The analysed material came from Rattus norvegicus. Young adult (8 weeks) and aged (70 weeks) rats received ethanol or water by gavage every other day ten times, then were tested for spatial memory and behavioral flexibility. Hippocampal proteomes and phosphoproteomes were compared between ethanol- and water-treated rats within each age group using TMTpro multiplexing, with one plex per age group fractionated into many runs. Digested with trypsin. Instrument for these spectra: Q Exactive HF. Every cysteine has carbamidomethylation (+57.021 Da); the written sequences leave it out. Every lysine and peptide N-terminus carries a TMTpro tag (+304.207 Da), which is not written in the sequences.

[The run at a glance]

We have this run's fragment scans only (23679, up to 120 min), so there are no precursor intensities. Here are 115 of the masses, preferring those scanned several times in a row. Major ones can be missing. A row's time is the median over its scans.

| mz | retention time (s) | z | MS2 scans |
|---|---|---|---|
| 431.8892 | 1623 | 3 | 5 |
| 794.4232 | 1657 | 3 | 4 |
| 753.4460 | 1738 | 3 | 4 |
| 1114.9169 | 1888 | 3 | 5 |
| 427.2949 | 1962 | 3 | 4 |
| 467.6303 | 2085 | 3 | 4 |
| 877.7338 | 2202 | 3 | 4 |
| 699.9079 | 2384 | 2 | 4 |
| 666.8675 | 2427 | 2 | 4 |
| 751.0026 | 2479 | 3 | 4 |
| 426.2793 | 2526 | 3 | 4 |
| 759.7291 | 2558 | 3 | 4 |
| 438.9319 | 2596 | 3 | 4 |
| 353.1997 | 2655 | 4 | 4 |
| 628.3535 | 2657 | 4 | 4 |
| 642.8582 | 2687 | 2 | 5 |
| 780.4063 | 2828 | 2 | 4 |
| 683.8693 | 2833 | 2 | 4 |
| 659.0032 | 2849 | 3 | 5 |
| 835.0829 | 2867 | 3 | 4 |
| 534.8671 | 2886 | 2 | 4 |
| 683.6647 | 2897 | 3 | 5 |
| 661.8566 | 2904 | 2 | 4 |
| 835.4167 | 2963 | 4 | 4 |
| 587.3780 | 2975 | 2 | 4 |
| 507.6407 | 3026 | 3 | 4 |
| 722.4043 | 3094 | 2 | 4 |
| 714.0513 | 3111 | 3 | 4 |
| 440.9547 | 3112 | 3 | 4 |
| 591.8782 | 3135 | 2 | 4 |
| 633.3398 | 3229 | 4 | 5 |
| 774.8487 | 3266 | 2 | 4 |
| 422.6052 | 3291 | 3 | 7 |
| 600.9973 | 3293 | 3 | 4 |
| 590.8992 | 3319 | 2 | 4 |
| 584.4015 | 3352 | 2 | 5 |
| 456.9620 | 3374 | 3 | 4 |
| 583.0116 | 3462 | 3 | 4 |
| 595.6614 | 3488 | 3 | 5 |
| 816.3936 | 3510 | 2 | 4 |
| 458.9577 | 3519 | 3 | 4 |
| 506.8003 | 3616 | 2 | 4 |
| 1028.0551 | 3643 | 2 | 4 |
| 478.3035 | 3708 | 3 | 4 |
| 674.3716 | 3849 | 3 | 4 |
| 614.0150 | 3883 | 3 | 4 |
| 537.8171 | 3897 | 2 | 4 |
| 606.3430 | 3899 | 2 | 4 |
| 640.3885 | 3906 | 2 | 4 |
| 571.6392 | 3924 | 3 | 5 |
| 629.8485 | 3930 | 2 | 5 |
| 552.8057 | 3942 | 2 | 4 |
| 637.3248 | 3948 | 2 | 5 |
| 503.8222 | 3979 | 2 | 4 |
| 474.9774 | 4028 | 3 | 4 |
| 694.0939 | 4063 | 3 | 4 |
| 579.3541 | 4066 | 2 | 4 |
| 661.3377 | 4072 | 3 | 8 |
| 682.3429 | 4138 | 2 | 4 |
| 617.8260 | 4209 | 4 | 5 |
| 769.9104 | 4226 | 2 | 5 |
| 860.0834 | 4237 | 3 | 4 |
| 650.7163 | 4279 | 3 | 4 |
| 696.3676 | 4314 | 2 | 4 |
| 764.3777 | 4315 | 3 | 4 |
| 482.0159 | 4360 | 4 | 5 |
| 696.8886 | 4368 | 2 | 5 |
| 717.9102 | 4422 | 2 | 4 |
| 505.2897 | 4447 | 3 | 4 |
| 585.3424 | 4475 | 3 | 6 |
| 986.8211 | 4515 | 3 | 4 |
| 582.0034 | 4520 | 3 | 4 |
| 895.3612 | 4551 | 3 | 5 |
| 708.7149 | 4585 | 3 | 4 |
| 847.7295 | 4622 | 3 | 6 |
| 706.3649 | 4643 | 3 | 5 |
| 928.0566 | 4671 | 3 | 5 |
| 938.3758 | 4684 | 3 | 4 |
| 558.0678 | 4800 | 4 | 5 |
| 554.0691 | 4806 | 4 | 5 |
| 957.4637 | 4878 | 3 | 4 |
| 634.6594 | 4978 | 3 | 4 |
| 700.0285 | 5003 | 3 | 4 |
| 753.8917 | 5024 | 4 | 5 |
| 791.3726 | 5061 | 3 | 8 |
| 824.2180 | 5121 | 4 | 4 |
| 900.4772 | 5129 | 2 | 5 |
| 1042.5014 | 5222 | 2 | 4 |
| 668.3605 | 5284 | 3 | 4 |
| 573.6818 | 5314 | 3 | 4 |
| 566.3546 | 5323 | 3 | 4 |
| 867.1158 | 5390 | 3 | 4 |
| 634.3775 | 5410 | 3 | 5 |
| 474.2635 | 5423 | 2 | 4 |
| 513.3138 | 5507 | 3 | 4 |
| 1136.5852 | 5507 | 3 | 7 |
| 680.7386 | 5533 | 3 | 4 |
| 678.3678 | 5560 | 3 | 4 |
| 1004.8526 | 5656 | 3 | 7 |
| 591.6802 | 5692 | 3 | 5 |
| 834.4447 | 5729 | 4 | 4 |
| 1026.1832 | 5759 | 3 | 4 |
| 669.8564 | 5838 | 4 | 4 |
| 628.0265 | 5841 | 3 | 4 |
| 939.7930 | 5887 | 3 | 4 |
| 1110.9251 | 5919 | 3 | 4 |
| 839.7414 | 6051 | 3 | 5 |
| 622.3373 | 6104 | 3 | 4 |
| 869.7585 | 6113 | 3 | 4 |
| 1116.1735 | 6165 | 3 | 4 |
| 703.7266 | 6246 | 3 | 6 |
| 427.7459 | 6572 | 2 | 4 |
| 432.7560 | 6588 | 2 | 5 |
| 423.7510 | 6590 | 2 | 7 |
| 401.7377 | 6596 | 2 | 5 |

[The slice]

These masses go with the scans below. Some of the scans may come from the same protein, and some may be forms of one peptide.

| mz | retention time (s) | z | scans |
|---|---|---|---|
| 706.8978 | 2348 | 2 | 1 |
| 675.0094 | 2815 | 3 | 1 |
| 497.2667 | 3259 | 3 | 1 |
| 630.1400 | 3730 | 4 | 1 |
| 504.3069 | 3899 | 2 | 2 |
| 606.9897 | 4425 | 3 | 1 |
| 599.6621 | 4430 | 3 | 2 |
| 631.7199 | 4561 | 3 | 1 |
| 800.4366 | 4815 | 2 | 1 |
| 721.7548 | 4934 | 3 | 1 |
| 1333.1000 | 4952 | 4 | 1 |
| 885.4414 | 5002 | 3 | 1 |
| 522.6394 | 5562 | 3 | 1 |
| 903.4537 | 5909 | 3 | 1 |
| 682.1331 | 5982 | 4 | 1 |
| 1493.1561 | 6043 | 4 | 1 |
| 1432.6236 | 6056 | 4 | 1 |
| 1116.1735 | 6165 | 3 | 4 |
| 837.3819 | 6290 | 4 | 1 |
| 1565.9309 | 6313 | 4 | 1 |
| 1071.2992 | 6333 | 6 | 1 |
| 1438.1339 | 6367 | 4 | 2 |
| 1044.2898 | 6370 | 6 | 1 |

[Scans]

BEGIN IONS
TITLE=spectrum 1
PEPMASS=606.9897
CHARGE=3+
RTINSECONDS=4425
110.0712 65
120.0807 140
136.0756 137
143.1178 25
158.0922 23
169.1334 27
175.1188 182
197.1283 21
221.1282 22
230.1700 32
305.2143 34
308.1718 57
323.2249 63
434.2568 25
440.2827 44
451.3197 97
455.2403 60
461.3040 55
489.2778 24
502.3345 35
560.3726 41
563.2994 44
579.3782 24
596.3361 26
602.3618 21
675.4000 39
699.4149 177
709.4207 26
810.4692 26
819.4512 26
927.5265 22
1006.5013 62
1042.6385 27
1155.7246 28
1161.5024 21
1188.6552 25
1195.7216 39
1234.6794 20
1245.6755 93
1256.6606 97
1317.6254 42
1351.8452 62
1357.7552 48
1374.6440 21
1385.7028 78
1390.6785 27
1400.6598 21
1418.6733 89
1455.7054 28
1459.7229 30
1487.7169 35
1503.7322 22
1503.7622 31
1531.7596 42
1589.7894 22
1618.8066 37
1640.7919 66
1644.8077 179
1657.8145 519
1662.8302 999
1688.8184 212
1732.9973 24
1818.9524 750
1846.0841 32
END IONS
Matches:
1. EELAQQYETILR with a sodium ion in place of a proton (+21.982 Da) (unlocalised): 0.40
Peaks accounted for: 136.0756: immonium Y, 158.0922: y1-NH3+, 175.1188: y1+, 305.2143: tag ion, 434.2568: b1+, 502.3345: y4+, 563.2994: b2+, 1256.6606: y10+, 1317.6254: b8+, 1385.7028: y11+, 1390.6785: a9+, 1400.6598: b9-H2O+, 1418.6733: b9+, 1503.7622: a10+, 1531.7596: b10+, 1818.9524: prec+

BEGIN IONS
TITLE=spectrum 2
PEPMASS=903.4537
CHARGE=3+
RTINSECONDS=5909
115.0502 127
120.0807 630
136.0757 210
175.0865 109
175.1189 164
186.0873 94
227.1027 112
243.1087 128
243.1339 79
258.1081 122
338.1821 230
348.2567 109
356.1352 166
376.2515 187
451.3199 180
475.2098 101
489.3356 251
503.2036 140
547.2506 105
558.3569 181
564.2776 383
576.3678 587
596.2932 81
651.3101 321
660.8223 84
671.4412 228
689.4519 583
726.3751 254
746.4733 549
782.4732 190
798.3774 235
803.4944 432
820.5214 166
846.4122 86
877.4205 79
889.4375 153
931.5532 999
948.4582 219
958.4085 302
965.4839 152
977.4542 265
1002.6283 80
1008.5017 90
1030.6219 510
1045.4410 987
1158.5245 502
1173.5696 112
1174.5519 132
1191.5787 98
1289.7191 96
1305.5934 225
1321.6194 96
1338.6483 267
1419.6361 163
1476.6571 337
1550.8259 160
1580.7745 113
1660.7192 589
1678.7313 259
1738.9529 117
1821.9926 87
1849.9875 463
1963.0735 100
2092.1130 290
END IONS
Matches:
1. ALSLGGQVW[Oxidation]GNFLSCFSPEYR: 0.90
Peaks accounted for: 115.0502: internal-GG, 120.0807: immonium F, 136.0757: immonium Y, 175.1189: y1+, 186.0873: internal-GQ, 227.1027: internal-PE, 243.1087: internal-GGQ, 338.1821: y2+, 348.2567: a1+, 376.2515: b1+, 489.3356: b2+, 547.2506: y4-NH3+, 558.3569: b3-H2O+, 564.2776: y4+, 576.3678: b3+, 651.3101: y5+, 671.4412: b4-H2O+, 689.4519: b4+, 746.4733: b5+, 798.3774: y6+, 803.4944: b6+, 931.5532: b7+, 958.4085: y7+, 1002.6283: a8+, 1030.6219: b8+, 1045.4410: y8+, 1158.5245: y9+, 1289.7191: b10+, 1305.5934: y10+, 1419.6361: y11+, 1476.6571: y12+, 1550.8259: b12+, 1660.7192: y13-H2O+, 1678.7313: y13+

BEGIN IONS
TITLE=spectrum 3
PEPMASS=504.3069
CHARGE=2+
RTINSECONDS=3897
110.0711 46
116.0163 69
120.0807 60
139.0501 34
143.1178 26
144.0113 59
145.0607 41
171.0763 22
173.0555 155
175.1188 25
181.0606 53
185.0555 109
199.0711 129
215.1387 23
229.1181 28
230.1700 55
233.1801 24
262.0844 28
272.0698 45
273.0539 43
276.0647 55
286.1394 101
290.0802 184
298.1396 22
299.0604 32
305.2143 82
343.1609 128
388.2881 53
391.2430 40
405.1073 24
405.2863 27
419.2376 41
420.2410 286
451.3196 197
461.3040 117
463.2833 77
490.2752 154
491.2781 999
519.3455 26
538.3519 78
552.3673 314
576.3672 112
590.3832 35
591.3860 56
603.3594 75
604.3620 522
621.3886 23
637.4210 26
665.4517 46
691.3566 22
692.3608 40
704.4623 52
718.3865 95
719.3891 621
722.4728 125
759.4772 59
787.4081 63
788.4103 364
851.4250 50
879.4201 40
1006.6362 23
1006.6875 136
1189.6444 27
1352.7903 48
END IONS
Matches: unassigned

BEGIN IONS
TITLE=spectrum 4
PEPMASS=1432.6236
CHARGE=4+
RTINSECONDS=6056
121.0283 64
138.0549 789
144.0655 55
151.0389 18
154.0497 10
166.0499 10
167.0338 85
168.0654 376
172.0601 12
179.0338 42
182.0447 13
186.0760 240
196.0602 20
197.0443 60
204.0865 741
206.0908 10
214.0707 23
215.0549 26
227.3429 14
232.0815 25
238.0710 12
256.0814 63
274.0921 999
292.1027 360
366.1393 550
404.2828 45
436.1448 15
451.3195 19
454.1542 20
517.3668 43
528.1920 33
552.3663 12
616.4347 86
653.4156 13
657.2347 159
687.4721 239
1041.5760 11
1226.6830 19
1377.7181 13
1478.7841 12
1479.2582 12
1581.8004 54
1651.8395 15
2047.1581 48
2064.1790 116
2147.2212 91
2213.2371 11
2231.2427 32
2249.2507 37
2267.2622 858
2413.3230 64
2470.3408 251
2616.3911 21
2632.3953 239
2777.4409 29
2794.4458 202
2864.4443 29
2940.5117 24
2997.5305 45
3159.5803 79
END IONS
Matches:
1. VLVAPPSEEAN[Glycan:HexNAc6Hex7Fuc1NeuAc4]TTK: 0.90
Peaks accounted for: 138.0549: HexNAc fragment oxonium, 144.0655: HexNAc fragment oxonium, 168.0654: HexNAc-2H2O oxonium, 186.0760: HexNAc-H2O oxonium, 204.0865: HexNAc oxonium, 274.0921: NeuAc-H2O oxonium, 292.1027: NeuAc oxonium, 366.1393: HexHexNAc oxonium, 404.2828: b1+, 451.3195: y1+, 517.3668: b2+, 528.1920: Hex2HexNAc oxonium, 552.3663: y2+, 616.4347: b3+, 653.4156: y3+, 657.2347: HexHexNAcNeuAc oxonium, 687.4721: b4+, 1377.7181: y10+, 2064.1790: Y0+, 2267.2622: Y1+, 2413.3230: Y1+Fuc+, 2470.3408: Y2+, 2616.3911: Y2+Fuc+, 2632.3953: Y3+, 2794.4458: Y4+

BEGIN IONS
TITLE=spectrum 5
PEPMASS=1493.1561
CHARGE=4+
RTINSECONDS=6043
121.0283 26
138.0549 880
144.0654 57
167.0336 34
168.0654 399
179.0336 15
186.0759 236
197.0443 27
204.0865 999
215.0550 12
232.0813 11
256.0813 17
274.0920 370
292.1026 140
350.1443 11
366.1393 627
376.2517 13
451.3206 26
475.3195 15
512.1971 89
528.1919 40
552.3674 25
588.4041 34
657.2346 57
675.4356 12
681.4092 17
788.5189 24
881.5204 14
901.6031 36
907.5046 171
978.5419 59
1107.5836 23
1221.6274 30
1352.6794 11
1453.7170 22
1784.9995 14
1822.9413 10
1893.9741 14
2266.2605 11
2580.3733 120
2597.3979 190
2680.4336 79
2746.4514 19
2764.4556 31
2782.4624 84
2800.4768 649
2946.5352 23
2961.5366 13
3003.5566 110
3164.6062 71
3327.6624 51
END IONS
Matches:
1. AVISLLN[Glycan:HexNAc6Hex7Fuc1NeuAc3]ETMNEAPEETK: 0.90
Peaks accounted for: 138.0549: HexNAc fragment oxonium, 144.0654: HexNAc fragment oxonium, 168.0654: HexNAc-2H2O oxonium, 186.0759: HexNAc-H2O oxonium, 204.0865: HexNAc oxonium, 274.0920: NeuAc-H2O oxonium, 292.1026: NeuAc oxonium, 366.1393: HexHexNAc oxonium, 376.2517: b1+, 451.3206: y1+, 475.3195: b2+, 512.1971: HexHexNAcFuc oxonium, 528.1919: Hex2HexNAc oxonium, 552.3674: y2+, 588.4041: b3+, 657.2346: HexHexNAcNeuAc oxonium, 675.4356: b4+, 681.4092: y3+, 788.5189: b5+, 901.6031: b6+, 907.5046: y5+, 978.5419: y6+, 1107.5836: y7+, 1221.6274: y8+, 1352.6794: y9+, 1453.7170: y10+, 2597.3979: Y0+, 2800.4768: Y1+, 2946.5352: Y1+Fuc+, 3003.5566: Y2+, 3327.6624: Y4+

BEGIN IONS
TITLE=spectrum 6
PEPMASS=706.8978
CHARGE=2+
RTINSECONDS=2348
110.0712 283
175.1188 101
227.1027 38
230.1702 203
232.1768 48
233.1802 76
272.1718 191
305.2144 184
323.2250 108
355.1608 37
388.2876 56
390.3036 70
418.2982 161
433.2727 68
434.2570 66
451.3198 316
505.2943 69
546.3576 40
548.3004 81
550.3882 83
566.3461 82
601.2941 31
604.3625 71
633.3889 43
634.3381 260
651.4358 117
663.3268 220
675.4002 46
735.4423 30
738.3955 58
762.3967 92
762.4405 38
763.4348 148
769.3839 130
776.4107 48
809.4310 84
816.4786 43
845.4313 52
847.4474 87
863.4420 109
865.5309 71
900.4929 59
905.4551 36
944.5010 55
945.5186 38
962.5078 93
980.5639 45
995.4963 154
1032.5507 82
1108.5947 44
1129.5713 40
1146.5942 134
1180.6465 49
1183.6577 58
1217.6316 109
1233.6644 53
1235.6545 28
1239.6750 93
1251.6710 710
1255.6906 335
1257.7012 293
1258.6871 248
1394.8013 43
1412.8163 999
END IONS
Matches:
1. IGEAGDDK: 0.90
Peaks accounted for: 305.2144: tag ion, 390.3036: a1+, 418.2982: b1+, 451.3198: y1+, 566.3461: y2+, 604.3625: b3+, 675.4002: b4+, 738.3955: y4+, 809.4310: y5+, 847.4474: b6+, 995.4963: y7+

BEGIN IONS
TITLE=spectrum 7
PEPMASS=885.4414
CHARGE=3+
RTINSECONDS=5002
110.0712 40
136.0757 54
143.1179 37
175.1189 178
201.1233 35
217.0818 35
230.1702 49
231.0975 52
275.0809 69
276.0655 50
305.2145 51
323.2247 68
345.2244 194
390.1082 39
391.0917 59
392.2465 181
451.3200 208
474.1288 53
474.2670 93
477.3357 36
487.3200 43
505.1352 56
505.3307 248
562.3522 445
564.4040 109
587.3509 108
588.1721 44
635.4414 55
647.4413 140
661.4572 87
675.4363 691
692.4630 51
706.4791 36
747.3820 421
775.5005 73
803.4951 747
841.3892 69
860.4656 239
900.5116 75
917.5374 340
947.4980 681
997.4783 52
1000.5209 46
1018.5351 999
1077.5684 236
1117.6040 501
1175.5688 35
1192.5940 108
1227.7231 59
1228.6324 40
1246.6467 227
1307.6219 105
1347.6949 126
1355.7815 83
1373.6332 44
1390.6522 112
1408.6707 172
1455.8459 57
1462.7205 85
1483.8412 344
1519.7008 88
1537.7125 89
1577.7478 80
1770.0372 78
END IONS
Matches:
1. SIGLQNCDDTEVASLCLEGIR: 0.99
Peaks accounted for: 175.1189: y1+, 201.1233: internal-SL, 217.0818: internal-DT, 231.0975: internal-TE, 275.0809: internal-NC, 276.0655: internal-CD, 305.2145: tag ion, 345.2244: y3+, 390.1082: internal-NCD, 391.0917: internal-CDD, 392.2465: b1+, 474.2670: y4+, 477.3357: a2+, 487.3200: b2-H2O+, 505.1352: internal-NCDD, 505.3307: b2+, 562.3522: b3+, 587.3509: y5+, 647.4413: a4+, 675.4363: b4+, 747.3820: y6+, 775.5005: a5+, 803.4951: b5+, 860.4656: y7+, 900.5116: b6-NH3+, 917.5374: b6+, 947.4980: y8+, 1000.5209: y9-H2O+, 1018.5351: y9+, 1077.5684: b7+, 1117.6040: y10+, 1175.5688: b8-NH3+, 1192.5940: b8+, 1228.6324: y11-H2O+, 1246.6467: y11+, 1307.6219: b9+, 1347.6949: y12+, 1390.6522: b10-H2O+, 1408.6707: b10+, 1462.7205: y13+, 1519.7008: b11-H2O+, 1537.7125: b11+, 1577.7478: y14+

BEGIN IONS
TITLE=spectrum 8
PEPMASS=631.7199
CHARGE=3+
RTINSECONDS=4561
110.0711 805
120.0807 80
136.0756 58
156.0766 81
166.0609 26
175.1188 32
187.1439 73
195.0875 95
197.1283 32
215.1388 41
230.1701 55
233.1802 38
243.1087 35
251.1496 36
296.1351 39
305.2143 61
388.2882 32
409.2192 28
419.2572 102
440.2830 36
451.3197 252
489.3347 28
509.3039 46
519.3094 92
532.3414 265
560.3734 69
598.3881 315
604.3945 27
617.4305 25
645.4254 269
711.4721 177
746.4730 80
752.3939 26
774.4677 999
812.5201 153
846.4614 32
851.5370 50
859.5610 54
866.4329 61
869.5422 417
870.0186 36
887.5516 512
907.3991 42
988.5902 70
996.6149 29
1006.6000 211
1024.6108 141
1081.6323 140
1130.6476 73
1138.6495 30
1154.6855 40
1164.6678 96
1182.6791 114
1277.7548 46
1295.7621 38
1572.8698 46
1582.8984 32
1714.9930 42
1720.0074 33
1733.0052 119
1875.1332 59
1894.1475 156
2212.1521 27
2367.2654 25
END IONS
Matches:
1. NLLEIHGTLFK: 0.99
Peaks accounted for: 110.0711: immonium H, 120.0807: immonium F, 187.1439: internal-TL-CO, 195.0875: internal-HG, 197.1283: internal-TL-H2O, 215.1388: internal-TL, 251.1496: internal-IH, 296.1351: internal-HGT, 305.2143: tag ion, 409.2192: internal-IHGT, 419.2572: b1+, 451.3197: y1+, 532.3414: b2+, 598.3881: y2+, 617.4305: a3+, 645.4254: b3+, 711.4721: y3+, 746.4730: a4+, 774.4677: b4+, 812.5201: y4+, 851.5370: y5-H2O+, 859.5610: a5+, 869.5422: y5+, 887.5516: b5+, 988.5902: y6-H2O+, 996.6149: a6+, 1006.6000: y6+, 1024.6108: b6+, 1081.6323: b7+, 1154.6855: a8+, 1164.6678: b8-H2O+, 1182.6791: b8+, 1277.7548: b9-H2O+, 1295.7621: b9+

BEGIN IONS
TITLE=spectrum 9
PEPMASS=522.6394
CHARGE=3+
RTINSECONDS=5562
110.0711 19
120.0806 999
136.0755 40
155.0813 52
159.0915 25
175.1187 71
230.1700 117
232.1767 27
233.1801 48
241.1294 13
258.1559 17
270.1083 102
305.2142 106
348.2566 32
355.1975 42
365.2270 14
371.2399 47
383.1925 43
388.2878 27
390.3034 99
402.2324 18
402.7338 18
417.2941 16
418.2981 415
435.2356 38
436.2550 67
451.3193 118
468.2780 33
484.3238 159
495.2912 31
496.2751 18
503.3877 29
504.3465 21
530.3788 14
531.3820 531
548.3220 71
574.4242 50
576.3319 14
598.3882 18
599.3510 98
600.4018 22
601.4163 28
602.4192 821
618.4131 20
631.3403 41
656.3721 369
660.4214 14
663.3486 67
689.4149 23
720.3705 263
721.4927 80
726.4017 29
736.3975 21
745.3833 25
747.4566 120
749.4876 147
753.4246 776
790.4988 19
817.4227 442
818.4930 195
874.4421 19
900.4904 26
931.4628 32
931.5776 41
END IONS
Matches:
1. LIAFPGDILM[Oxidation]R: 0.99
Peaks accounted for: 120.0806: immonium F, 155.0813: internal-PG, 175.1187: y1+, 258.1559: y2-CH4SO+, 270.1083: internal-PGD, 305.2142: tag ion, 371.2399: y3-CH4SO+, 383.1925: internal-PGDI, 390.3034: a1+, 418.2981: b1+, 435.2356: y3+, 484.3238: y4-CH4SO+, 496.2751: internal-PGDIL, 503.3877: a2+, 531.3820: b2+, 548.3220: y4+, 574.4242: a3+, 599.3510: y5-CH4SO+, 602.4192: b3+, 656.3721: y6-CH4SO+, 663.3486: y5+, 720.3705: y6+, 721.4927: a4+, 749.4876: b4+, 753.4246: y7-CH4SO+, 817.4227: y7+, 900.4904: y8-CH4SO+

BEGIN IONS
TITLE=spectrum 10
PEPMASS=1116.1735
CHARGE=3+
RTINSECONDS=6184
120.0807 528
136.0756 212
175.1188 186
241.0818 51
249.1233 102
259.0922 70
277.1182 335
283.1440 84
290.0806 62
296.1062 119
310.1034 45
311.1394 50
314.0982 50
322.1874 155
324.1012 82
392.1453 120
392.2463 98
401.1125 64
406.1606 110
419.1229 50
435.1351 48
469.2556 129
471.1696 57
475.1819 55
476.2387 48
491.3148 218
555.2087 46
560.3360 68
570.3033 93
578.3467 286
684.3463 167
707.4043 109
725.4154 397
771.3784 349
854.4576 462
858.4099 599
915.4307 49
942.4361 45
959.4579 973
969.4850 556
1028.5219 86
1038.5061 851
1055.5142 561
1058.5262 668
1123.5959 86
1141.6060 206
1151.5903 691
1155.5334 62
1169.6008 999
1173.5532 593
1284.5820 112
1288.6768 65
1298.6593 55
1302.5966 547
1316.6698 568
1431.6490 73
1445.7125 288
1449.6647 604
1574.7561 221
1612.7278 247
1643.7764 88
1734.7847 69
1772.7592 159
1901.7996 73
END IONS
Matches:
1. SVSFEDSLFEECYFEDVTSSNTFFR: 0.99
Peaks accounted for: 120.0807: immonium F, 136.0756: immonium Y, 175.1188: y1+, 241.0818: internal-EE-H2O, 249.1233: internal-TF, 259.0922: internal-EE, 277.1182: internal-FE, 283.1440: internal-YF-CO, 290.0806: internal-EC, 296.1062: internal-CY-CO, 311.1394: internal-YF, 322.1874: y2+, 324.1012: internal-CY, 392.1453: internal-FED, 392.2463: b1+, 401.1125: internal-EEC-H2O, 406.1606: internal-FEE, 419.1229: internal-EEC, 469.2556: y3+, 471.1696: internal-CYF, 491.3148: b2+, 555.2087: internal-YFED, 560.3360: b3-H2O+, 570.3033: y4+, 578.3467: b3+, 684.3463: y5+, 707.4043: b4-H2O+, 725.4154: b4+, 771.3784: y6+, 854.4576: b5+, 858.4099: y7+, 942.4361: y8-NH3+, 959.4579: y8+, 969.4850: b6+, 1038.5061: b7-H2O+, 1058.5262: y9+, 1141.6060: a8+, 1151.5903: b8-H2O+, 1155.5334: y10-H2O+, 1169.6008: b8+, 1173.5532: y10+, 1284.5820: y11-H2O+, 1288.6768: a9+, 1298.6593: b9-H2O+, 1302.5966: y11+, 1316.6698: b9+, 1431.6490: y12-H2O+, 1445.7125: b10+, 1449.6647: y12+, 1574.7561: b11+, 1612.7278: y13+, 1734.7847: b12+, 1772.7592: y14+, 1901.7996: y15+

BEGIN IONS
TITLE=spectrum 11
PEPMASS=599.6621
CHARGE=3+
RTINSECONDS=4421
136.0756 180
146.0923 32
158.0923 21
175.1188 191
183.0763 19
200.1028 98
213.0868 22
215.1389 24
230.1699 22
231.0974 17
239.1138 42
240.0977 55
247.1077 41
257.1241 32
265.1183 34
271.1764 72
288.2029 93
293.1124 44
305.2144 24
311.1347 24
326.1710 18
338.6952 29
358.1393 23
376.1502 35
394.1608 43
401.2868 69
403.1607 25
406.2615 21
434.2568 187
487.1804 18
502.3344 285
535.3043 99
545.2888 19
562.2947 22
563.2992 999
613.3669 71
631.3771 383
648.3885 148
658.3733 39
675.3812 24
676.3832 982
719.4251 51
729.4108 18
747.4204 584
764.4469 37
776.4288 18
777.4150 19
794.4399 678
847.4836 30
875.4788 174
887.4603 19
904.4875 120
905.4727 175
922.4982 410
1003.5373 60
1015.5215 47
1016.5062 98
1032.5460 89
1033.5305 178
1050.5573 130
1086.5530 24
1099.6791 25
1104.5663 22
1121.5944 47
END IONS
Matches:
1. EELAQQYETILR: 0.99
Peaks accounted for: 136.0756: immonium Y, 158.0923: y1-NH3+, 175.1188: y1+, 200.1028: internal-AQ, 213.0868: internal-ET-H2O, 215.1389: internal-TI, 231.0974: internal-ET, 257.1241: internal-QQ, 265.1183: internal-YE-CO, 271.1764: y2-NH3+, 288.2029: y2+, 293.1124: internal-YE, 305.2144: tag ion, 376.1502: internal-YET-H2O, 394.1608: internal-YET, 401.2868: y3+, 406.2615: a1+, 434.2568: b1+, 502.3344: y4+, 535.3043: a2+, 545.2888: b2-H2O+, 563.2992: b2+, 613.3669: y5-H2O+, 631.3771: y5+, 648.3885: a3+, 658.3733: b3-H2O+, 676.3832: b3+, 719.4251: a4+, 729.4108: b4-H2O+, 747.4204: b4+, 776.4288: y6-H2O+, 777.4150: y6-NH3+, 794.4399: y6+, 847.4836: a5+, 875.4788: b5+, 904.4875: y7-H2O+, 905.4727: y7-NH3+, 922.4982: y7+, 1003.5373: b6+, 1032.5460: y8-H2O+, 1033.5305: y8-NH3+, 1050.5573: y8+, 1104.5663: y9-NH3+, 1121.5944: y9+

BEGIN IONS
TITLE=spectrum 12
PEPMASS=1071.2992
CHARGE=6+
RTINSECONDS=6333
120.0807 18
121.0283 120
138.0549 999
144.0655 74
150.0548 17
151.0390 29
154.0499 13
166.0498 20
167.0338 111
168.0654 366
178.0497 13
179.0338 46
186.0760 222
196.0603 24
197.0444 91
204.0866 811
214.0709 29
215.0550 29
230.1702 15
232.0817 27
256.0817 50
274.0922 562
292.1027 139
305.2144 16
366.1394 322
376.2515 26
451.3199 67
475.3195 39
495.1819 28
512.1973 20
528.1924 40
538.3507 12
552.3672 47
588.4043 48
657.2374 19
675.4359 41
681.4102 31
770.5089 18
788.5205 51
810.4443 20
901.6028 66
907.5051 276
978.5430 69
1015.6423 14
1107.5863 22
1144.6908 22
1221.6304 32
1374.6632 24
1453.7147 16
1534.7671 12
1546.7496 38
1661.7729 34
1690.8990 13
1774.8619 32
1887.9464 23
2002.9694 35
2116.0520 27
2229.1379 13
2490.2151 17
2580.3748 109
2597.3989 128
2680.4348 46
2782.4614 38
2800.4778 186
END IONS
Matches:
1. AVISLLN[Glycan:HexNAc6Hex8Fuc1NeuAc4]ETMNEAPEETK: 0.90
Peaks accounted for: 138.0549: HexNAc fragment oxonium, 144.0655: HexNAc fragment oxonium, 168.0654: HexNAc-2H2O oxonium, 186.0760: HexNAc-H2O oxonium, 204.0866: HexNAc oxonium, 274.0922: NeuAc-H2O oxonium, 292.1027: NeuAc oxonium, 305.2144: tag ion, 366.1394: HexHexNAc oxonium, 376.2515: b1+, 451.3199: y1+, 475.3195: b2+, 512.1973: HexHexNAcFuc oxonium, 528.1924: Hex2HexNAc oxonium, 552.3672: y2+, 588.4043: b3+, 657.2374: HexHexNAcNeuAc oxonium, 675.4359: b4+, 681.4102: y3+, 770.5089: b5-H2O+, 788.5205: b5+, 901.6028: b6+, 907.5051: y5+, 978.5430: y6+, 1015.6423: b7+, 1107.5863: y7+, 1144.6908: b8+, 1221.6304: y8+, 1453.7147: y10+, 1690.8990: b13+, 2597.3989: Y0+, 2800.4778: Y1+

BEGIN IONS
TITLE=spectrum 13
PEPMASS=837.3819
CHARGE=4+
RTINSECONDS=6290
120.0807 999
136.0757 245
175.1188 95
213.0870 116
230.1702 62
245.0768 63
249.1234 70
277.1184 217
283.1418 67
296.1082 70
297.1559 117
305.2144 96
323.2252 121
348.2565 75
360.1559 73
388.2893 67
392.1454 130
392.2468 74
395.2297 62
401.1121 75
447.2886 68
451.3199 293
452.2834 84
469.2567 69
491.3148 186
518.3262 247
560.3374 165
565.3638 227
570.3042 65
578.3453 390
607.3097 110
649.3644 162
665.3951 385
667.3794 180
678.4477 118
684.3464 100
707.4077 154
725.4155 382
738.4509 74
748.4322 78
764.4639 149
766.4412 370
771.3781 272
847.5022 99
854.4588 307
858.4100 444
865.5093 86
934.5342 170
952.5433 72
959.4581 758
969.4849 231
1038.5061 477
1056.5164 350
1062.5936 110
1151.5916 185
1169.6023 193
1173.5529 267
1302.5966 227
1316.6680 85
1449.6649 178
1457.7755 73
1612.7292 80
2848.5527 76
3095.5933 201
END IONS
The same neutral mass as scan 10, in a different charge state, but 2 min later. Shared peaks include scan 10's y5+, y6+, y7+, y8+, y10+, y11+, y12+ and y13+.
Matches:
1. SVSFEDSLFEECYFEDVTSSNTFFR: 0.99
Peaks accounted for: 120.0807: immonium F, 136.0757: immonium Y, 175.1188: y1+, 245.0768: internal-ED, 249.1234: internal-TF, 277.1184: internal-FE, 305.2144: tag ion, 392.1454: internal-FED, 392.2468: b1+, 469.2567: y3+, 491.3148: b2+, 560.3374: b3-H2O+, 570.3042: y4+, 578.3453: b3+, 684.3464: y5+, 707.4077: b4-H2O+, 725.4155: b4+, 771.3781: y6+, 854.4588: b5+, 858.4100: y7+, 959.4581: y8+, 969.4849: b6+, 1038.5061: b7-H2O+, 1056.5164: b7+, 1151.5916: b8-H2O+, 1169.6023: b8+, 1173.5529: y10+, 1302.5966: y11+, 1316.6680: b9+, 1449.6649: y12+, 1612.7292: y13+

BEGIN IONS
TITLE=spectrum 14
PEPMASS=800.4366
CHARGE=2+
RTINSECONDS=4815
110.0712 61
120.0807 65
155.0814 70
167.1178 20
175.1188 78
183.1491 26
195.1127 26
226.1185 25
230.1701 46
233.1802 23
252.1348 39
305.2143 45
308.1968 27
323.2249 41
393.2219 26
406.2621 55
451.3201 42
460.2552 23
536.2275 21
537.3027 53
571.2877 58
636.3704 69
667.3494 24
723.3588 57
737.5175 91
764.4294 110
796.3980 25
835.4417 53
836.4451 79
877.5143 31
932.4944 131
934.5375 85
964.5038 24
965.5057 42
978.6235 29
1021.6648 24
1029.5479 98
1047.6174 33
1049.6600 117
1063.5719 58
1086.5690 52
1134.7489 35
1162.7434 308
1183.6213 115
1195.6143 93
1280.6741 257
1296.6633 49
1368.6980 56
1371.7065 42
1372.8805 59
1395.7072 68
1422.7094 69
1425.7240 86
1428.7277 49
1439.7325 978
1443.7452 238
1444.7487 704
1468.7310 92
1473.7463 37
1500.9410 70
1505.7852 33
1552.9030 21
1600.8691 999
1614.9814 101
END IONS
Matches:
1. TMVQLGICAFR: 0.90
Peaks accounted for: 120.0807: immonium F, 175.1188: y1+, 305.2143: tag ion, 393.2219: y3+, 406.2621: b1+, 536.2275: y4-NH3+, 537.3027: b2+, 636.3704: b3+, 723.3588: y6+, 764.4294: b4+, 836.4451: y7+, 877.5143: b5+, 934.5375: b6+, 964.5038: y8+, 1047.6174: b7+, 1063.5719: y9+

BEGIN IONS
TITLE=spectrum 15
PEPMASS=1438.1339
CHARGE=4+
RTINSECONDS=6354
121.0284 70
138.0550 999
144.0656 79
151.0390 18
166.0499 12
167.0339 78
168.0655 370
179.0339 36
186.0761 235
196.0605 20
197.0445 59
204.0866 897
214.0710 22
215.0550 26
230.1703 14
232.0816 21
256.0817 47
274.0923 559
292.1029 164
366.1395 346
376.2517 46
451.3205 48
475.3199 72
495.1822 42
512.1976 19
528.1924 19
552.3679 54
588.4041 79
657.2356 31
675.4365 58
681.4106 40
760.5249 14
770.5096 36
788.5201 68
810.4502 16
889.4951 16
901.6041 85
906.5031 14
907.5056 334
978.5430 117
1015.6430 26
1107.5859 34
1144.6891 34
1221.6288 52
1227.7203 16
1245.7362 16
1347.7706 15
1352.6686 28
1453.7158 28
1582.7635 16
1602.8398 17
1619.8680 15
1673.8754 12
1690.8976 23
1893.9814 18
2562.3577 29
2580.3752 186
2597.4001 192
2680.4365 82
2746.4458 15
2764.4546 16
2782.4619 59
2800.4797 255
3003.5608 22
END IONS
Matches:
1. AVISLLNETMNEAPEETK with an N-glycan of about 3152 Da, composition not settled: 0.90
Peaks accounted for: 138.0550: HexNAc fragment oxonium, 144.0656: HexNAc fragment oxonium, 168.0655: HexNAc-2H2O oxonium, 186.0761: HexNAc-H2O oxonium, 204.0866: HexNAc oxonium, 274.0923: NeuAc-H2O oxonium, 292.1029: NeuAc oxonium, 366.1395: HexHexNAc oxonium, 376.2517: b1+, 451.3205: y1+, 475.3199: b2+, 528.1924: Hex2HexNAc oxonium, 552.3679: y2+, 588.4041: b3+, 657.2356: HexHexNAcNeuAc oxonium, 675.4365: b4+, 681.4106: y3+, 760.5249: a5+, 770.5096: b5-H2O+, 788.5201: b5+, 810.4502: y4+, 889.4951: y5-H2O+, 901.6041: b6+, 907.5056: y5+, 978.5430: y6+, 1015.6430: b7+, 1107.5859: y7+, 1144.6891: b8+, 1221.6288: y8+, 1227.7203: b9-H2O+, 1245.7362: b9+, 1352.6686: y9+, 1453.7158: y10+, 1582.7635: y11+, 1602.8398: b12-NH3+, 1619.8680: b12+, 1673.8754: b13-NH3+, 1690.8976: b13+, 2597.4001: Y0+, 2800.4797: Y1+, 3003.5608: Y2+

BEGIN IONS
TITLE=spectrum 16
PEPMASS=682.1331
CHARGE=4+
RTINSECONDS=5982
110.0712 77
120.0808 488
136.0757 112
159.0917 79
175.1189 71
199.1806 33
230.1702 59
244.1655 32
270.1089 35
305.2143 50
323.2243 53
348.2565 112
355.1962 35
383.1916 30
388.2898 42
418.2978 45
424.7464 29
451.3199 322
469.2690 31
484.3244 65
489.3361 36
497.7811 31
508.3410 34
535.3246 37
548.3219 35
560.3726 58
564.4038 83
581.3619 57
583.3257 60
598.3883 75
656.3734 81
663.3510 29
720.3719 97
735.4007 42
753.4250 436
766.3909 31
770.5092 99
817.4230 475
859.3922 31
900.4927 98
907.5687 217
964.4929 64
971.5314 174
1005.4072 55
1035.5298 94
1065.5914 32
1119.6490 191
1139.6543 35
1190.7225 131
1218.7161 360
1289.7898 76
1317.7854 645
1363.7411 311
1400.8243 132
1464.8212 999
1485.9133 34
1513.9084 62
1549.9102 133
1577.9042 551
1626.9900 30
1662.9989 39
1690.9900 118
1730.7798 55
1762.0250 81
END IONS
Compared with scan 9, this peptide measures about 1159.61 Da heavier. The peaks in common include scan 9's b1+, y1+, y4+, y5+, y6+ and y7+. Shifted by that mass: scan 9's b2+ to 1690.9900 (b13+ here), b3+ to 1762.0250 (b14+ here).
Matches:
1. LAAPIHPDVVM[Oxidation]LIAFPGDILM[Oxidation]R: 0.99
Peaks accounted for: 110.0712: immonium H, 120.0808: immonium F, 175.1189: y1+, 270.1089: internal-PGD, 305.2143: tag ion, 383.1916: internal-PGDI, 418.2978: b1+, 484.3244: y4-CH4SO+, 489.3361: b2+, 548.3219: y4+, 560.3726: b3+, 656.3734: y6-CH4SO+, 663.3510: y5+, 720.3719: y6+, 753.4250: y7-CH4SO+, 770.5092: b5+, 817.4230: y7+, 900.4927: y8-CH4SO+, 907.5687: b6+, 964.4929: y8+, 971.5314: y9-CH4SO+, 1035.5298: y9+, 1119.6490: b8+, 1190.7225: a9+, 1218.7161: b9+, 1289.7898: a10+, 1317.7854: b10+, 1400.8243: b11-CH4SO+, 1464.8212: b11+, 1513.9084: b12-CH4SO+, 1549.9102: a12+, 1577.9042: b12+, 1626.9900: b13-CH4SO+, 1662.9989: a13+, 1690.9900: b13+, 1762.0250: b14+

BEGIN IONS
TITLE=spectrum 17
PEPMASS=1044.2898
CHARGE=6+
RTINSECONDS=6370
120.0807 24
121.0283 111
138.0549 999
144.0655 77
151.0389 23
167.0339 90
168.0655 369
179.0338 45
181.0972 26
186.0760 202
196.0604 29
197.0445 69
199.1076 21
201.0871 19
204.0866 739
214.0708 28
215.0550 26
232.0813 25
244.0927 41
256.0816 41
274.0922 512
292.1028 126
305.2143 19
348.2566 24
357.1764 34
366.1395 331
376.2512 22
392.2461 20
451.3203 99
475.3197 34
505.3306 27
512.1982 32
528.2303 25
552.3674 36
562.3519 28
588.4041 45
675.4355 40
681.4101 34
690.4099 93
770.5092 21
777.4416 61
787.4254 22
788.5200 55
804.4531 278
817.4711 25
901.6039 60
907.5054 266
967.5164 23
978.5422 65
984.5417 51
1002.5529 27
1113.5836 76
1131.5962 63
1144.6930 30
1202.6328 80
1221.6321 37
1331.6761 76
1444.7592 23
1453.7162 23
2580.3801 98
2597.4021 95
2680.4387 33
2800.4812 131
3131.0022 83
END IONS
Matches:
1. AVISLLN[Glycan:HexNAc6Hex7Fuc1NeuAc4]ETMNEAPEETK: 0.90
Peaks accounted for: 138.0549: HexNAc fragment oxonium, 144.0655: HexNAc fragment oxonium, 168.0655: HexNAc-2H2O oxonium, 186.0760: HexNAc-H2O oxonium, 201.0871: internal-EA, 204.0866: HexNAc oxonium, 244.0927: internal-NE, 274.0922: NeuAc-H2O oxonium, 292.1028: NeuAc oxonium, 305.2143: tag ion, 348.2566: a1+, 357.1764: internal-LNE, 366.1395: HexHexNAc oxonium, 376.2512: b1+, 451.3203: y1+, 475.3197: b2+, 512.1982: HexHexNAcFuc oxonium, 552.3674: y2+, 588.4041: b3+, 675.4355: b4+, 681.4101: y3+, 770.5092: b5-H2O+, 788.5200: b5+, 901.6039: b6+, 907.5054: y5+, 978.5422: y6+, 1144.6930: b8+, 1221.6321: y8+, 1453.7162: y10+, 2597.4021: Y0+, 2800.4812: Y1+

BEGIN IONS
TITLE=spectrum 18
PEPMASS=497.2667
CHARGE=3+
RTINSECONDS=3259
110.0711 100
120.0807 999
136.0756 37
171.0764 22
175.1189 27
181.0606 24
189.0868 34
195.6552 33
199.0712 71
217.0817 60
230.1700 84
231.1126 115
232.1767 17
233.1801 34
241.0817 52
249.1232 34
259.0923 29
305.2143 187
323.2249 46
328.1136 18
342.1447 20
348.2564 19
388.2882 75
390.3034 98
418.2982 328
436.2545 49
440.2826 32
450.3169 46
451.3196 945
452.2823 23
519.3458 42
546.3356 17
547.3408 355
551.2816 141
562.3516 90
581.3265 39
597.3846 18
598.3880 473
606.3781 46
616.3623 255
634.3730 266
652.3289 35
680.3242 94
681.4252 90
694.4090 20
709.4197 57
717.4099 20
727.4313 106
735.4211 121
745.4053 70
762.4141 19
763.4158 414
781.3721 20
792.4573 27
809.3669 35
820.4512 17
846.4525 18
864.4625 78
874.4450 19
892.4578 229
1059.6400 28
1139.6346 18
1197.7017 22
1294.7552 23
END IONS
Matches:
1. MDEEFT[Dehydrated]K: 0.80
2. MDEET[Dehydrated]FK: 0.05
Fragments explained for the first candidate: 120.0807: immonium F, 305.2143: tag ion, 436.2545: b1+, 451.3196: y1+, 551.2816: b2+, 652.3289: a3+, 680.3242: b3+, 681.4252: y3+, 781.3721: a4+, 792.4573: y4-H2O+, 809.3669: b4+

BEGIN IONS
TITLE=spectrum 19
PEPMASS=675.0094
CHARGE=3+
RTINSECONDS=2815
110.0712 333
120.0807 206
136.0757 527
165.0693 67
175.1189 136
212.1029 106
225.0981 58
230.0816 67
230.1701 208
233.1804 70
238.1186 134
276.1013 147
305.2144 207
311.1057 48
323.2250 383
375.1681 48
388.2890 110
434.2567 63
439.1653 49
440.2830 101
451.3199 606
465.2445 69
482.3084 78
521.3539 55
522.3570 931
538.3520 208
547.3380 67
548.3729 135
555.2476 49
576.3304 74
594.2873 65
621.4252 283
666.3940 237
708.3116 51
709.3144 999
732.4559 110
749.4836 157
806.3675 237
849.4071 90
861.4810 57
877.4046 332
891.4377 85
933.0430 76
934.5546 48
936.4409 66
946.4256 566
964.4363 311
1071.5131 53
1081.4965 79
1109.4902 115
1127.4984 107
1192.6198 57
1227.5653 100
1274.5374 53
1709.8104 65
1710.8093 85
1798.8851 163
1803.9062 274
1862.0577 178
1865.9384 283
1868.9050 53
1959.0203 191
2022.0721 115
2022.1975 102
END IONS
Matches:
1. CEDPASYM[Oxidation]QVAK: 0.99
Peaks accounted for: 136.0757: immonium Y, 276.1013: internal-M[Oxidation]Q, 305.2144: tag ion, 311.1057: internal-YM[Oxidation], 375.1681: internal-M[Oxidation]QV, 439.1653: internal-YM[Oxidation]Q, 451.3199: y1+, 465.2445: b1+, 522.3570: y2+, 594.2873: b2+, 621.4252: y3+, 709.3144: b3+, 732.4559: y4-NH3+, 749.4836: y4+, 806.3675: b4+, 849.4071: a5+, 877.4046: b5+, 936.4409: a6+, 946.4256: b6-H2O+, 964.4363: b6+, 1109.4902: b7-H2O+, 1127.4984: b7+, 1274.5374: b8+

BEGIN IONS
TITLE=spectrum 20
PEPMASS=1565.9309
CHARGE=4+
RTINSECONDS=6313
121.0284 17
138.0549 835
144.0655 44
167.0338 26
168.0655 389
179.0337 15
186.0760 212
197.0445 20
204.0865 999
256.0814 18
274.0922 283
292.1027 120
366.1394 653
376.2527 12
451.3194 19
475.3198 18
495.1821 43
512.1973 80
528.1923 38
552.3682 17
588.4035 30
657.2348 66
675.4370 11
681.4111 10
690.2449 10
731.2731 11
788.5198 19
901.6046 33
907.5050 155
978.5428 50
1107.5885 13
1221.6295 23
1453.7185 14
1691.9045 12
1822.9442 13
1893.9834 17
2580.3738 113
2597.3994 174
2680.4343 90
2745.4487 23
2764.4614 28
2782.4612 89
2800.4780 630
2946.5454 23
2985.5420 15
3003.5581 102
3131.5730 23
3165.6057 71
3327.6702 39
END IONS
Matches:
1. AVISLLN[Glycan:HexNAc6Hex7Fuc1NeuAc4]ETMNEAPEETK: 0.90
Peaks accounted for: 138.0549: HexNAc fragment oxonium, 144.0655: HexNAc fragment oxonium, 168.0655: HexNAc-2H2O oxonium, 186.0760: HexNAc-H2O oxonium, 204.0865: HexNAc oxonium, 274.0922: NeuAc-H2O oxonium, 292.1027: NeuAc oxonium, 366.1394: HexHexNAc oxonium, 376.2527: b1+, 451.3194: y1+, 475.3198: b2+, 512.1973: HexHexNAcFuc oxonium, 528.1923: Hex2HexNAc oxonium, 552.3682: y2+, 588.4035: b3+, 657.2348: HexHexNAcNeuAc oxonium, 675.4370: b4+, 681.4111: y3+, 788.5198: b5+, 901.6046: b6+, 907.5050: y5+, 978.5428: y6+, 1107.5885: y7+, 1221.6295: y8+, 1453.7185: y10+, 2597.3994: Y0+, 2800.4780: Y1+, 2946.5454: Y1+Fuc+, 3003.5581: Y2+, 3165.6057: Y3+, 3327.6702: Y4+

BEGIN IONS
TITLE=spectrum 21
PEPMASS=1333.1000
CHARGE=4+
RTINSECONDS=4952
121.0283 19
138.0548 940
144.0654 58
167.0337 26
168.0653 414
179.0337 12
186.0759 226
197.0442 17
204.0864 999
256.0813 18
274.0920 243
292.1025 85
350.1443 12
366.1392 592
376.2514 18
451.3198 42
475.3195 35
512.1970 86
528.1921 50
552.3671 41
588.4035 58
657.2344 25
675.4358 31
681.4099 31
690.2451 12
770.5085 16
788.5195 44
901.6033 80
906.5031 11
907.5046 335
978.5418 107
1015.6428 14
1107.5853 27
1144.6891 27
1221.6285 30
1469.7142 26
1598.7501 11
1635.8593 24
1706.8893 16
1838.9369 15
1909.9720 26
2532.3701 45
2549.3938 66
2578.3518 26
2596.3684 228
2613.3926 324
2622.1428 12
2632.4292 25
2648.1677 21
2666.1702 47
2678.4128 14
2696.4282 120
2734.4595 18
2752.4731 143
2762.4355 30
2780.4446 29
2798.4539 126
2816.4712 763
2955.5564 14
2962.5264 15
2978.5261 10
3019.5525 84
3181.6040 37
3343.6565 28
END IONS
Matches:
1. AVISLLN[Glycan:HexNAc5Hex6Fuc1NeuAc2]ETM[Oxidation]NEAPEETK: 0.90
Peaks accounted for: 138.0548: HexNAc fragment oxonium, 144.0654: HexNAc fragment oxonium, 168.0653: HexNAc-2H2O oxonium, 186.0759: HexNAc-H2O oxonium, 204.0864: HexNAc oxonium, 274.0920: NeuAc-H2O oxonium, 292.1025: NeuAc oxonium, 366.1392: HexHexNAc oxonium, 376.2514: b1+, 451.3198: y1+, 475.3195: b2+, 512.1970: HexHexNAcFuc oxonium, 528.1921: Hex2HexNAc oxonium, 552.3671: y2+, 588.4035: b3+, 657.2344: HexHexNAcNeuAc oxonium, 675.4358: b4+, 681.4099: y3+, 770.5085: b5-H2O+, 788.5195: b5+, 901.6033: b6+, 907.5046: y5+, 978.5418: y6+, 1015.6428: b7+, 1107.5853: y7+, 1144.6891: b8+, 1221.6285: y8+, 1469.7142: y10+, 1598.7501: y11+, 1635.8593: b12+, 1706.8893: b13+, 2613.3926: Y0+, 2816.4712: Y1+, 2962.5264: Y1+Fuc+, 3019.5525: Y2+, 3181.6040: Y3+, 3343.6565: Y4+

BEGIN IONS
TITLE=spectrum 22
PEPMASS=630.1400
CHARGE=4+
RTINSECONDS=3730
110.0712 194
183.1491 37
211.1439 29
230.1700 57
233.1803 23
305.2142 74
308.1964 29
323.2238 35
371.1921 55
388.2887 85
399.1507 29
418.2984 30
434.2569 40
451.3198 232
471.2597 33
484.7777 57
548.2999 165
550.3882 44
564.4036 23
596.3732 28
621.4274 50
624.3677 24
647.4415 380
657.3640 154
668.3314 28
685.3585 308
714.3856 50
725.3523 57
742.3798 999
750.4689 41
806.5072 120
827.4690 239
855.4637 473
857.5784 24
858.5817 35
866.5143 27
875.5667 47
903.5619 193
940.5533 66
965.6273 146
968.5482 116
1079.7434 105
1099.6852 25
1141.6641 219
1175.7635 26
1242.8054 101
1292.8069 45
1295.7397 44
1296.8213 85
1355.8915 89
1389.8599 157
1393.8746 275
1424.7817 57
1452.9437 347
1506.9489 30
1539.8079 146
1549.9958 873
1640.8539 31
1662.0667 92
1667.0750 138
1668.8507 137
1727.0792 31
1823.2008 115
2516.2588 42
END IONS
Matches:
1. ENHGLLPPLYKPVK: 0.99
Peaks accounted for: 110.0712: immonium H, 183.1491: internal-LP-CO, 211.1439: internal-LP, 305.2142: tag ion, 308.1964: internal-LPP, 434.2569: b1+, 451.3198: y1+, 471.2597: internal-PPLY, 484.7777: b6++, 548.2999: b2+, 550.3882: y2+, 596.3732: internal-YK, 624.3677: b11+++, 647.4415: y3+, 657.3640: a3+, 668.3314: b3-NH3+, 685.3585: b3+, 714.3856: a4+, 725.3523: b4-NH3+, 742.3798: b4+, 806.5072: internal-PLYK, 827.4690: a5+, 855.4637: b5+, 903.5619: internal-PPLYK, 940.5533: a6+, 968.5482: b6+, 1079.7434: y4+, 1242.8054: y5+, 1355.8915: y6+, 1452.9437: y7+, 1549.9958: y8+

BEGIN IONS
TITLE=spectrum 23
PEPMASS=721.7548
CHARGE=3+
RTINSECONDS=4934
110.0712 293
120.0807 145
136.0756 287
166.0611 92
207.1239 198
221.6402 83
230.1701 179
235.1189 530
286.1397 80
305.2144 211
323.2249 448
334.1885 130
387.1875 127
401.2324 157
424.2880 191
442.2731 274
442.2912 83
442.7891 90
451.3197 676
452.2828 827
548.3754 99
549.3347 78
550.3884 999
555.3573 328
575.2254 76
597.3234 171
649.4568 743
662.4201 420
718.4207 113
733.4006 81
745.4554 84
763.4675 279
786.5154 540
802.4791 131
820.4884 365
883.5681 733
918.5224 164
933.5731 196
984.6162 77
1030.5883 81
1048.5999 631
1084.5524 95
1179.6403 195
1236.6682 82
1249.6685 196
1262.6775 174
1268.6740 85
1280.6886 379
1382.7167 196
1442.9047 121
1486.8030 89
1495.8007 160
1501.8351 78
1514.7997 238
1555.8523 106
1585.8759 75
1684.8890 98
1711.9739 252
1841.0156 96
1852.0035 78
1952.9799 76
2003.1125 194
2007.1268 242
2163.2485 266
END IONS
Matches:
1. FPLTGLDMTPHVVK: 0.99
Peaks accounted for: 110.0712: immonium H, 120.0807: immonium F, 207.1239: internal-PH-CO, 235.1189: internal-PH, 286.1397: internal-GLD, 305.2144: tag ion, 334.1885: internal-PHV, 387.1875: internal-TGLD, 424.2880: a1+, 442.2912: y5++, 442.7891: y5++ isotope, 451.3197: y1+, 452.2828: b1+, 549.3347: b2+, 550.3884: y2+, 597.3234: internal-PLTGLD, 649.4568: y3+, 662.4201: b3+, 745.4554: b4-H2O+, 763.4675: b4+, 786.5154: y4+, 802.4791: b5-H2O+, 820.4884: b5+, 883.5681: y5+, 933.5731: b6+, 984.6162: y6+, 1030.5883: b7-H2O+, 1048.5999: b7+, 1179.6403: b8+, 1262.6775: b9-H2O+, 1280.6886: b9+, 1486.8030: a11+, 1501.8351: y11+, 1514.7997: b11+, 1711.9739: y13+, 2163.2485: prec+

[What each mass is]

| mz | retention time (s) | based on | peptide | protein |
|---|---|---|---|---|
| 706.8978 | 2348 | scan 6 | IGEAGDDK | Usp31 |
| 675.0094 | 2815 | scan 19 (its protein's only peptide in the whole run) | CEDPASYM[Oxidation]QVAK | Slc30a1 (rests on one peptide) |
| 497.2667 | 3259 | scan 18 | MDEEFT[Dehydrated]K (uncertain) | Eif3c, if the peptide is right |
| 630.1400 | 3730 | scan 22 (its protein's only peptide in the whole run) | ENHGLLPPLYKPVK | Tmem130 (rests on one peptide) |
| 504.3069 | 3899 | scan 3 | no label | - |
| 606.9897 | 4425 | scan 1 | EELAQQYETILR plus a sodium ion in place of a proton (+21.982 Da), site not determined (only a guess) | Sv2a, if the peptide is right |
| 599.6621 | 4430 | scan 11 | EELAQQYETILR | Sv2a |
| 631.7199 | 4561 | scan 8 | NLLEIHGTLFK | Sirt5 |
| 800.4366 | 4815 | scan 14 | TMVQLGICAFR | Eif3c |
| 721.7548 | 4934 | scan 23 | FPLTGLDMTPHVVK | Usp31 |
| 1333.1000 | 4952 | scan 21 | AVISLLN[Glycan:HexNAc5Hex6Fuc1NeuAc2]ETM[Oxidation]NEAPEETK | Slc1a2 |
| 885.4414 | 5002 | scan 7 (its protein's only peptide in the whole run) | SIGLQNCDDTEVASLCLEGIR | Arfgef2 (rests on one peptide) |
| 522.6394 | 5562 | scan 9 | LIAFPGDILM[Oxidation]R | Slc1a2 |
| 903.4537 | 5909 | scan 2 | ALSLGGQVW[Oxidation]GNFLSCFSPEYR | Sv2a |
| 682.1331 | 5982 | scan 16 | LAAPIHPDVVM[Oxidation]LIAFPGDILM[Oxidation]R | Slc1a2 |
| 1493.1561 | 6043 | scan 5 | AVISLLN[Glycan:HexNAc6Hex7Fuc1NeuAc3]ETMNEAPEETK | Slc1a2 |
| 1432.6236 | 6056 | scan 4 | VLVAPPSEEAN[Glycan:HexNAc6Hex7Fuc1NeuAc4]TTK | Slc1a2 |
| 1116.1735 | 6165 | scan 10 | SVSFEDSLFEECYFEDVTSSNTFFR | Sv2a |
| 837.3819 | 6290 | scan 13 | SVSFEDSLFEECYFEDVTSSNTFFR | Sv2a |
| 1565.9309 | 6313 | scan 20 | AVISLLN[Glycan:HexNAc6Hex7Fuc1NeuAc4]ETMNEAPEETK | Slc1a2 |
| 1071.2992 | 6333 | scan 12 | AVISLLN[Glycan:HexNAc6Hex8Fuc1NeuAc4]ETMNEAPEETK | Slc1a2 |
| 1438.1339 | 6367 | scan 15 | AVISLLNETMNEAPEETK carrying about 3152 Da of N-glycan of unsettled composition | Slc1a2 |
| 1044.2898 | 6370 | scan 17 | AVISLLN[Glycan:HexNAc6Hex7Fuc1NeuAc4]ETMNEAPEETK | Slc1a2 |

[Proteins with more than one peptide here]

- Scans 2, 10, 11 and 13: 3 peptides of Synaptic vesicle glycoprotein 2A (Sv2a, Q02563). These scans cover residues 146-157, 424-444 and 523-547 of its 742 residues. Scan 1 may belong here too.
- Scans 4, 5, 9, 12, 15, 16, 17, 20 and 21: 4 peptides of Excitatory amino acid transporter 2 (Slc1a2, P31596). These scans cover residues 66-87 and 195-226 of its 573 residues.
- Scans 6 and 23: 2 peptides of ubiquitinyl hydrolase 1 (Usp31, D3ZU27). These scans cover residues 660-673 and 895-902 of its 1349 residues.